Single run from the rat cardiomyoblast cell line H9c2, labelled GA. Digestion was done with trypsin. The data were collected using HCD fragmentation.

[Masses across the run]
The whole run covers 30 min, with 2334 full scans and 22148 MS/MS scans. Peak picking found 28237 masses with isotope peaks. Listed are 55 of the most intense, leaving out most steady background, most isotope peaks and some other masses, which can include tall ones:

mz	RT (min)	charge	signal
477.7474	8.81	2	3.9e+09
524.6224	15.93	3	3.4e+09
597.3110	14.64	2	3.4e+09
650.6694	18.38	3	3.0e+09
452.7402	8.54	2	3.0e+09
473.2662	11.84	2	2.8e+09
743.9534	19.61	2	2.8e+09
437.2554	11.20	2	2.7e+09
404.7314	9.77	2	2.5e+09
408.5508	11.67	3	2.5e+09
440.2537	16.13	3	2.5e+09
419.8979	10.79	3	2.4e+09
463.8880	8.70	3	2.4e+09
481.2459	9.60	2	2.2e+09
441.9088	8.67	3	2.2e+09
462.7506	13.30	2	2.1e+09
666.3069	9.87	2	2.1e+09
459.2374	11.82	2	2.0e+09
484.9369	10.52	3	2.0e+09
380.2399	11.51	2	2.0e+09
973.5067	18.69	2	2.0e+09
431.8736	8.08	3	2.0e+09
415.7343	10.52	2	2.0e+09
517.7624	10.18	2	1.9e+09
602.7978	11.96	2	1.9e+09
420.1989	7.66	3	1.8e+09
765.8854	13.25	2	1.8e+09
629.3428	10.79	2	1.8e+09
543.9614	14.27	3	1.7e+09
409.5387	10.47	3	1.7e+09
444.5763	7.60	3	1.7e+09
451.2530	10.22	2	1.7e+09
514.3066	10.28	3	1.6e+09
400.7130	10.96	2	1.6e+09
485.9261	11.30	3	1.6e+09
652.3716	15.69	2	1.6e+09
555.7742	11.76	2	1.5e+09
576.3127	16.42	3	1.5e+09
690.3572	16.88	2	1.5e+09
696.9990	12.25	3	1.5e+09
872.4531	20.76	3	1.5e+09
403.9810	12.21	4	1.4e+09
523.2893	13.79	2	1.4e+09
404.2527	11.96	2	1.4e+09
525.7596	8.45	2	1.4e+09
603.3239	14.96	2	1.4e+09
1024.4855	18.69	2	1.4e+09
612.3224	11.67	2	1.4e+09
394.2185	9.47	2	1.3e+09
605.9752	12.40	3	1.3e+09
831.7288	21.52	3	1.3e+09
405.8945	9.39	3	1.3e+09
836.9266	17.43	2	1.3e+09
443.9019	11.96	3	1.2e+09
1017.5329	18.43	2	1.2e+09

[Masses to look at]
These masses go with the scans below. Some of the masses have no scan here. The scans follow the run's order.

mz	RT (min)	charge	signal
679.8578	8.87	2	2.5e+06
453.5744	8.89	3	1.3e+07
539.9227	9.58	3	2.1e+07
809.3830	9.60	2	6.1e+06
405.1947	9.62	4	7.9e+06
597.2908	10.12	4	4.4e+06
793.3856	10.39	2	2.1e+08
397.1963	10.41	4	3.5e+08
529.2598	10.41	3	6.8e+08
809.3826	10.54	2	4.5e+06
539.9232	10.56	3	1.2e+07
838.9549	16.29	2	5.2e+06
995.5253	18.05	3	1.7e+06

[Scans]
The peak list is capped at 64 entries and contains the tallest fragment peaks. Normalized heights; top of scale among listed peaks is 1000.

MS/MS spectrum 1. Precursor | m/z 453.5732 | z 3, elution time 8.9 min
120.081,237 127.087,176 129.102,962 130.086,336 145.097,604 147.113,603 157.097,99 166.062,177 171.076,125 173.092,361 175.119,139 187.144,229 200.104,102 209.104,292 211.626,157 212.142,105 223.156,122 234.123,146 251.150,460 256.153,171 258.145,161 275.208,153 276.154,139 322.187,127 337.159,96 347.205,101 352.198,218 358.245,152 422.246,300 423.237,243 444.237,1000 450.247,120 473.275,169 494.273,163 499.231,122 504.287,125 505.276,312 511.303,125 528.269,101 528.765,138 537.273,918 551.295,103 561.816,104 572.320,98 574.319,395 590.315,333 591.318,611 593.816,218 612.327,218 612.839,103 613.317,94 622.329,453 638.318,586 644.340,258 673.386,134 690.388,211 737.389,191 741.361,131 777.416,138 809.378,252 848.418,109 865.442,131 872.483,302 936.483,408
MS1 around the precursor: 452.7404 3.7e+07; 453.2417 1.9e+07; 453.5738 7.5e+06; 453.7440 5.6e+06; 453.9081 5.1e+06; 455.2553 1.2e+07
Possible identities:
#1 ATLHAQVTDM(+15.99)KK (confidence 0.99)
Identified fragments:
y1-H2O	129.102
y4	537.273
a2	145.097
y1	147.113
y5	638.318
int. LH	251.150
b6	622.329
y8	936.483
y5-CH4SO	574.319
b2	173.092
y1-NH3	130.086
y8-CH4SO	872.483
y3	422.246
int. HA	209.104
y11^2	644.340
b4	423.237
b7-H2O^2	352.198
y10^2	593.816
y6	737.389
y4-CH4SO	473.275
b5	494.273
y3^2	211.626
y2	275.208
y3-CH4SO	358.245
y9-NH3^2	528.765
y6-CH4SO	673.386
y7	865.442
int. LHA	322.187
int. LH-CO	223.156
int. LHAQ	450.247
y7-NH3	848.418
y10-CH4SO^2	561.816
int. AQ	200.104
y9-H2O^2	528.269
int. HAQ	337.159

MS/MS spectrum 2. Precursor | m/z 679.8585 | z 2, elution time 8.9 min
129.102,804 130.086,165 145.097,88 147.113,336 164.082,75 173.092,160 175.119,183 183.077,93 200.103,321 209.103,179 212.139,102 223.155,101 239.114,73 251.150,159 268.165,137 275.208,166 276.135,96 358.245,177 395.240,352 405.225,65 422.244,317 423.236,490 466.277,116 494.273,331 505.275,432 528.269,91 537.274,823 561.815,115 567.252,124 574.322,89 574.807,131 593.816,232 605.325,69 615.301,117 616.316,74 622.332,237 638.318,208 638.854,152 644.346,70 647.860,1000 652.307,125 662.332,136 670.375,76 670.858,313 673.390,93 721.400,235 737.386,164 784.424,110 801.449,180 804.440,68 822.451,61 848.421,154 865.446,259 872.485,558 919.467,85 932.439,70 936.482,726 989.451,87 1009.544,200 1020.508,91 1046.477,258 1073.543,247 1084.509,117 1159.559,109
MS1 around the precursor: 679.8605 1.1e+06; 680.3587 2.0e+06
Same neutral mass as scan 1, at another charge and at about the same time. Shared peaks include that scan's y3, y4, y5, y6, y7, y8, y10^2 and y11^2.
Possible identities:
#1 ATLHAQVTDM(+15.99)KK (confidence 0.99)
Identified fragments:
p-CH4SO^2	647.860
y4	537.274
y1-H2O	129.102
y8	936.482
y8-CH4SO	872.485
b4	423.236
a4	395.240
y1	147.113
b5	494.273
int. AQ	200.103
y3	422.244
p-H2O^2	670.858
y7	865.446
y9	1073.543
b6	622.332
b7	721.400
y10^2	593.816
y5	638.318
y9-CH4SO	1009.544
y7-CH4SO	801.449
int. HA	209.103
y3-CH4SO	358.245
y2	275.208
y1-NH3	130.086
y6	737.386
b2	173.092
int. LH	251.150
y7-NH3	848.421
b3-H2O	268.165
b10	1084.509
a5	466.277
y10-CH4SO^2	561.815
int. LH-CO	223.155
int. M(+15.99)K	276.135
y6-CH4SO	673.390
y9-H2O^2	528.269
b10-CH4SO	1020.508
y5-CH4SO	574.322
a2	145.097
b9-H2O	919.467
y11^2	644.346
b8-H2O	804.440
b4-H2O	405.225
b8	822.451

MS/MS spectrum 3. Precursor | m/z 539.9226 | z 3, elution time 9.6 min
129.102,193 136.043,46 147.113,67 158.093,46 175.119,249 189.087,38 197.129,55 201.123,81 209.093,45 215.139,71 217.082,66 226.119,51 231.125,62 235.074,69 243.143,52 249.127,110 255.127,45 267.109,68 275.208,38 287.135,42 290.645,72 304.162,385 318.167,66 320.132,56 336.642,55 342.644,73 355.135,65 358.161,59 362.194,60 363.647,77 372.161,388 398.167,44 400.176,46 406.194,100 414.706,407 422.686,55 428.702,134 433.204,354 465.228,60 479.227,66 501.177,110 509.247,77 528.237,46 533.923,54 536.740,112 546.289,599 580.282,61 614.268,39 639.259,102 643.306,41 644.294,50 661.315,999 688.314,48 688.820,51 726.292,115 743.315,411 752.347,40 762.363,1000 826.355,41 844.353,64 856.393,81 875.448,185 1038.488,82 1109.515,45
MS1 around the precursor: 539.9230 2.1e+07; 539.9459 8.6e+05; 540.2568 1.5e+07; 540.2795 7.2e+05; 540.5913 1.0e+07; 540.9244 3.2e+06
Possible identities:
#1 NKHEAM(+31.99)ITDLEER (confidence 0.90)
Identified fragments:
y6	762.363
y5	661.315
y4	546.289
b6	743.315
b6^2	372.161
y2	304.162
y3	433.204
y1	175.119
y7	875.448
b7^2	428.702
b6-NH3	726.292
b9^2	536.740
int. HEAM(+31.99)	501.177
b7	856.393
b6-NH3^2	363.647
b4	509.247
b5^2	290.645
int. IT	215.139
int. AM(+31.99)	235.074
int. HE	267.109
int. TD	217.082
b8^2	479.227
b5	580.282
b3-H2O	362.194
int. DLE	358.161
int. IT-H2O	197.129
p-H2O^3	533.923
b2	243.143
b2-NH3	226.119
y11^2 isotope	688.820
y5-NH3	644.294
y11^2	688.314
y1-NH3	158.093
y9	1109.515
b4^2	255.127
y2-NH3	287.135
y5-H2O	643.306
int. TD-CO	189.087

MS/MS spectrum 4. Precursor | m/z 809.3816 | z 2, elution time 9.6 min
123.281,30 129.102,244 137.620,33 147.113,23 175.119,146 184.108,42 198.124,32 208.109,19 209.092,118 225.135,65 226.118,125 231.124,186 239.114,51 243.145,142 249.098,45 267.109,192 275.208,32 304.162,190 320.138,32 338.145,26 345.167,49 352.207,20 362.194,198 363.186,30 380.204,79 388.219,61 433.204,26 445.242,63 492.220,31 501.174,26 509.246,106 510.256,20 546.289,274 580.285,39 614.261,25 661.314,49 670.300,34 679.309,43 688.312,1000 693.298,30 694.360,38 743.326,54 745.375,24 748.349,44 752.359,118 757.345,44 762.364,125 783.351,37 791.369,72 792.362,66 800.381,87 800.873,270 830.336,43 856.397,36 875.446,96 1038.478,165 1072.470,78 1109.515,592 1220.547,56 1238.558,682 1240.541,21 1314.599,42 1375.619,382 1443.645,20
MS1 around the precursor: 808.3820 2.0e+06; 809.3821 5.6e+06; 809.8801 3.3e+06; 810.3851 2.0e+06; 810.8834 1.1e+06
The same neutral mass as scan 3, in a different charge state and at about the same time. The peaks in common include that scan's y2, y3, y4, y5, y6, y7, y9 and y11^2.
Possible identities:
#1 NKHEAM(+31.99)ITDLEER (confidence 0.90)
Identified fragments:
y11^2	688.312
y10	1238.558
y9	1109.515
y11	1375.619
y4	546.289
p-NH3^2	800.873
b3-H2O	362.194
int. HE	267.109
y2	304.162
y8	1038.478
y1	175.119
b2	243.145
b2-NH3	226.118
y6	762.364
y12^2	752.359
b4	509.246
y7	875.446
p-H2O^2	800.381
b3	380.204
b9	1072.470
b2-H2O	225.135
y10-H2O	1220.547
int. HE-CO	239.114
y5	661.314
int. HE-H2O	249.098
y11-H2O^2	679.309
b11	1314.599
b5	580.285
b7	856.397
int. HEA-H2O	320.138
b4-NH3	492.220
y3	433.204
int. HEA	338.145
int. HEAM(+31.99)	501.174
b12	1443.645
a3	352.207

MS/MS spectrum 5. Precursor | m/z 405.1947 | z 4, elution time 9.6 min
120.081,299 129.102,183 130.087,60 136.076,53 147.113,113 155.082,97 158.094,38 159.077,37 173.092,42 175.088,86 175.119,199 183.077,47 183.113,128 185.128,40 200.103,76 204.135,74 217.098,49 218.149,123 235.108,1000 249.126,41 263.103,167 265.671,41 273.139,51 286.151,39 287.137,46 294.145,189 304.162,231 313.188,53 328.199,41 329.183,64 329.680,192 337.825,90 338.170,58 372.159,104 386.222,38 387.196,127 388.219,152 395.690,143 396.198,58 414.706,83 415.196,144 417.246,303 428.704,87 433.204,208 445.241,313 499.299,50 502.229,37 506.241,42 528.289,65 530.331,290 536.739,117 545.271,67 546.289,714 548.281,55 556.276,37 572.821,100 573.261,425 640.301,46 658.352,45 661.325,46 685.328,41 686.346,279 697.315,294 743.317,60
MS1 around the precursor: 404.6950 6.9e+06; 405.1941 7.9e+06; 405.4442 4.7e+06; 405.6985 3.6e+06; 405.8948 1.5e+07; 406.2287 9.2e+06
Same neutral mass as scan 4, at another charge and at about the same time. A modification may sit on another residue here, which would move the fragments between the two sites. The peaks in common include that scan's y1, y2, y3 and y4.
Possible identities:
#1 NKH(+15.99)EAM(+15.99)ITDLEER (confidence 0.70)
#2 anything else (confidence 0.30)
Identified fragments:
y4	546.289
y2	304.162
y3	433.204
y1	175.119
y3-H2O	415.196
b9^2	536.739
b6^2	372.159
b7^2	428.704
b6	743.317
b3	396.198
y2-NH3	287.137
y2-H2O	286.151
y1-NH3	158.094

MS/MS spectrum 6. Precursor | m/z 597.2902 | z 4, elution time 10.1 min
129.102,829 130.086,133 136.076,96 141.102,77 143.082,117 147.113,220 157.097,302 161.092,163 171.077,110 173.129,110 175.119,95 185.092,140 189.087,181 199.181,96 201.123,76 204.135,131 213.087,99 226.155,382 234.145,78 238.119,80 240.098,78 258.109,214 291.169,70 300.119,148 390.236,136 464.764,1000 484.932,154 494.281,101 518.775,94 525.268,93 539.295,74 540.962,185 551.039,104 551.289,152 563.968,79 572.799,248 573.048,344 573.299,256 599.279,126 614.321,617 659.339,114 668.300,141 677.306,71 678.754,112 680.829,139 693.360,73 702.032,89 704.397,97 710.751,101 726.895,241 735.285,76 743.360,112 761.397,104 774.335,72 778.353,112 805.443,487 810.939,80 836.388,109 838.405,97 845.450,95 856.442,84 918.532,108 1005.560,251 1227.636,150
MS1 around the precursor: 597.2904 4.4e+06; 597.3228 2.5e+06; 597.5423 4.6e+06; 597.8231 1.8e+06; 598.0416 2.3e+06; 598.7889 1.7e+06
Possible identities:
#1 SPDGNKS(+79.97)PAPKPSDLRPGDVSGK (confidence 0.99)
Identified fragments:
y9^2	464.764
y1-H2O	129.102
y12^2	614.321
int. PK	226.155
p-H3PO4^4 isotope	573.048
a2	157.097
p-H3PO4^4 2nd isotope	573.299
p-H3PO4^4	572.799
y14^2	726.895
y1	147.113
y16^3	540.962
y14^3	484.932
y12	1227.636
b3	300.119
b7-H3PO4	668.300
b2	185.092
b14-H3PO4^2	680.829
y4	390.236
y1-NH3	130.086
y2	204.135
b6	599.279
y7	659.339
b9-H3PO4	836.388
int. PD	213.087
y17-H3PO4^2	845.450
int. PKPSD	525.268
y16^2	810.939
y3	291.169

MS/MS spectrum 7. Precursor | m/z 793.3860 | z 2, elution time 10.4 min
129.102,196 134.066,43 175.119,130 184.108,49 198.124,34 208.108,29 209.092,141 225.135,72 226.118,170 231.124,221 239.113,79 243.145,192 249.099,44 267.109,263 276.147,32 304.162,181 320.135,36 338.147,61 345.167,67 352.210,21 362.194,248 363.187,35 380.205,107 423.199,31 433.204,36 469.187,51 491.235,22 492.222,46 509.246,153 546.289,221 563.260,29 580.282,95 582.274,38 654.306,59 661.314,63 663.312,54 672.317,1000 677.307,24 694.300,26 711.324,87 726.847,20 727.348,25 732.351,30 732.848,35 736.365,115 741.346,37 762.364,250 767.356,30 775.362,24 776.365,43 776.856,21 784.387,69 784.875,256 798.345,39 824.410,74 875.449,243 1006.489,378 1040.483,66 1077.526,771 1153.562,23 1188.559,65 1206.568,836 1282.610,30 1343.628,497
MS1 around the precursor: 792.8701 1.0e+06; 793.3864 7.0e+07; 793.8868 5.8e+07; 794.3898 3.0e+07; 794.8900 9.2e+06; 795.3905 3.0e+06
Compared with scan 3, the neutral mass is about 31.99 Da lighter. Shared peaks include that scan's b5, y1, y2, y3, y4, y5, y6 and y7. Moved by the same mass, divided by the ion's charge: scan 3's b6 to 711.324, b7 to 824.410, y9 to 1077.526, y11^2 to 672.317.
Possible identities:
#1 NKHEAMITDLEER (confidence 0.99)
Identified fragments:
y11^2	672.317
y10	1206.568
y9	1077.526
y11	1343.628
y8	1006.489
int. HE	267.109
p-NH3^2	784.875
y6	762.364
b3-H2O	362.194
y7	875.449
y4	546.289
b2	243.145
y2	304.162
b2-NH3	226.118
b4	509.246
y1	175.119
y12^2	736.365
b3	380.205
b5	580.282
b6	711.324
int. HE-CO	239.113
b7	824.410
b2-H2O	225.135
p-H2O^2	784.387
b9	1040.483
y10-H2O	1188.559
y5	661.314
int. HEA	338.147
y11-H2O^2	663.312
int. HEAM	469.187
b4-NH3	492.222
int. HE-H2O	249.099
y3	433.204
int. HEA-H2O	320.135
b11	1282.610
b5-NH3	563.260
b6-NH3	694.300
b10	1153.562
b4-H2O	491.235
a3	352.210

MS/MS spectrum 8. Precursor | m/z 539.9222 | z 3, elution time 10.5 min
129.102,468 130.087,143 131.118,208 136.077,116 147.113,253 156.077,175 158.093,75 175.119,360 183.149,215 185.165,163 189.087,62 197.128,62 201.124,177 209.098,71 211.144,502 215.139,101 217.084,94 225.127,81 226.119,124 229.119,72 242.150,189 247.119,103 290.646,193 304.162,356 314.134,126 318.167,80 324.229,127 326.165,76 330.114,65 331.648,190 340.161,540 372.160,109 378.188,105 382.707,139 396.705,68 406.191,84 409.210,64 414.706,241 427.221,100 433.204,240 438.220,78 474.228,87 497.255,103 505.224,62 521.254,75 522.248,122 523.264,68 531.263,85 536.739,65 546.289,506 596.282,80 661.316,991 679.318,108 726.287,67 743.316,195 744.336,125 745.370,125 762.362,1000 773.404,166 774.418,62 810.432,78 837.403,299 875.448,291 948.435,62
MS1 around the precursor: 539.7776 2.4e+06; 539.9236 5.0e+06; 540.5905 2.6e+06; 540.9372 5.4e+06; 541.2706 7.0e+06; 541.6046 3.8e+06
The same precursor as scan 3. Recurring here: scan 3's b9^2, y1, y2, y3, y4, y5, y6 and y7.
Possible identities:
#1 NKHEAM(+31.99)ITDLEER (confidence 0.90)
Identified fragments:
y6	762.362
y5	661.316
y4	546.289
y1	175.119
y2	304.162
y7	875.448
y3	433.204
b6	743.316
b5^2	290.646
int. DL-CO	201.124
b2-NH3	226.119
b6^2	372.160
int. IT	215.139
int. TD	217.084
y1-NH3	158.093
int. DL	229.119
b6-NH3	726.287
b9^2	536.739
int. TD-CO	189.087
int. IT-H2O	197.128

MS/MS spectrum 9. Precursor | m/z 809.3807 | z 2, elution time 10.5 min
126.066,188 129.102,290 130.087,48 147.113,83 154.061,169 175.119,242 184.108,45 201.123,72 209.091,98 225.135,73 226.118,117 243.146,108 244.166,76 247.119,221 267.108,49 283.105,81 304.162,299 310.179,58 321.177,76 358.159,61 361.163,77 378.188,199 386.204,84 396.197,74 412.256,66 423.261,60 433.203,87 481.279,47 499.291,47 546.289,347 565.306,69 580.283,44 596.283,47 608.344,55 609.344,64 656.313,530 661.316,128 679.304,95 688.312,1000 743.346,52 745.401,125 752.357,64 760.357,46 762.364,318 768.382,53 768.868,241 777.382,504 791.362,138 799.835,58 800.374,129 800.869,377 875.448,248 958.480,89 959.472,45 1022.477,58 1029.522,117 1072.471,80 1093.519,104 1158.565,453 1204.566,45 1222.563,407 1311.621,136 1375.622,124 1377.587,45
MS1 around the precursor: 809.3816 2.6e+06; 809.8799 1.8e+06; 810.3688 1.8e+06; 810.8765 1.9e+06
Compared with scan 7, the neutral mass is about 31.99 Da heavier. Shared peaks include scan 7's b2, y1, y2, y3, y4, y5, y6 and y7. Shifted by that mass, divided by the ion's charge: scan 7's b9 to 1072.471, y11 to 1375.622, y11^2 to 688.312, y12^2 to 752.357.
Possible identities:
#1 NKH(+15.99)EAM(+15.99)ITDLEER (confidence 0.90)
Identified fragments:
y11^2	688.312
y11-CH4SO^2	656.313
p-CH4SO^2	777.382
y10-CH4SO	1158.565
y10	1222.563
p-NH3^2	800.869
y4	546.289
y6	762.364
y2	304.162
y7	875.448
y1	175.119
b3-H2O	378.188
y11-CH4SO	1311.621
p-H2O^2	800.374
y5	661.316
y11	1375.622
y9-CH4SO	1029.522
b2-NH3	226.118
b2	243.146
y9	1093.519
y11-H2O^2	679.304
y8-CH4SO	958.480
y3	433.203
int. H(+15.99)E	283.105
b9	1072.471
b3	396.197
b2-H2O	225.135
y12^2	752.357
int. DLE	358.159
y8	1022.477
b5	596.283

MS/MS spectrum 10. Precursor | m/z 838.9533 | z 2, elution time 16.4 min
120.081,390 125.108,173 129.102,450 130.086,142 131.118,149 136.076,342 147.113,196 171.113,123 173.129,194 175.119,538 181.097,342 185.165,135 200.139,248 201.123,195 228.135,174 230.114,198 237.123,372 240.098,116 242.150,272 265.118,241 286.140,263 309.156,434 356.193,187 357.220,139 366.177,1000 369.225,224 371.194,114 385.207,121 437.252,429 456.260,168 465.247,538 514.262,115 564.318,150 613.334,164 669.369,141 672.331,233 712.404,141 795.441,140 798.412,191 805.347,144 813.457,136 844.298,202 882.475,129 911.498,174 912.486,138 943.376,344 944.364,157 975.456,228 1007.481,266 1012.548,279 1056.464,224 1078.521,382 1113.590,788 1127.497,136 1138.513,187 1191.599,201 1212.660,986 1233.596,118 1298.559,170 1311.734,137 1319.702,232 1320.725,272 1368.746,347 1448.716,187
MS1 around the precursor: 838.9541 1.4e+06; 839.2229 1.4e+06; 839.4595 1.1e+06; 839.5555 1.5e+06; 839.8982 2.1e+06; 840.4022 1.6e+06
Possible identities: no reliable match

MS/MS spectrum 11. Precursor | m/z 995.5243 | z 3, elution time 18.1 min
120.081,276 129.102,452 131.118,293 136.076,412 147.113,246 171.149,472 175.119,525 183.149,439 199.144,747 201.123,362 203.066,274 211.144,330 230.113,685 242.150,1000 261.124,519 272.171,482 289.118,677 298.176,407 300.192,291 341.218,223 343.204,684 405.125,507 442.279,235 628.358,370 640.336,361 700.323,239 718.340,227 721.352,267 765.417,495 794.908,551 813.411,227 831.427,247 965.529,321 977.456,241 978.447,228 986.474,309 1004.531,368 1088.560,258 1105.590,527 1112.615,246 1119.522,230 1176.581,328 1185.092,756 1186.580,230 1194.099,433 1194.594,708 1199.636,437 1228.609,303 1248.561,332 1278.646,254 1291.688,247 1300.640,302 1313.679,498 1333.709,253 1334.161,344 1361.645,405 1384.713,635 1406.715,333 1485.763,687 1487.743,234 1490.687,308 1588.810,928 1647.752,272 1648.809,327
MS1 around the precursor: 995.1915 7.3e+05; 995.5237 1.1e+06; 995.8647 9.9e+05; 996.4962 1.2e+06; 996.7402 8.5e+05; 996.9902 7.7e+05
Possible identities: no confident match

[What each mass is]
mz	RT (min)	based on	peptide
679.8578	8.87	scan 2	ATLHAQVTDM(+15.99)KK
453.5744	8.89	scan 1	ATLHAQVTDM(+15.99)KK
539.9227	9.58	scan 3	NKHEAM(+31.99)ITDLEER
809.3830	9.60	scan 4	NKHEAM(+31.99)ITDLEER
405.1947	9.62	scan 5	NKH(+15.99)EAM(+15.99)ITDLEER (uncertain)
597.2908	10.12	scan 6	SPDGNKS(+79.97)PAPKPSDLRPGDVSGK
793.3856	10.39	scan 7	NKHEAMITDLEER
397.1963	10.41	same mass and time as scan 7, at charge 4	NKHEAMITDLEER
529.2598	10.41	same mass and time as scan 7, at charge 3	NKHEAMITDLEER
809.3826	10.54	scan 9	NKH(+15.99)EAM(+15.99)ITDLEER
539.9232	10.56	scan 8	NKHEAM(+31.99)ITDLEER
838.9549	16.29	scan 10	no label
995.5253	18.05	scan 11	no label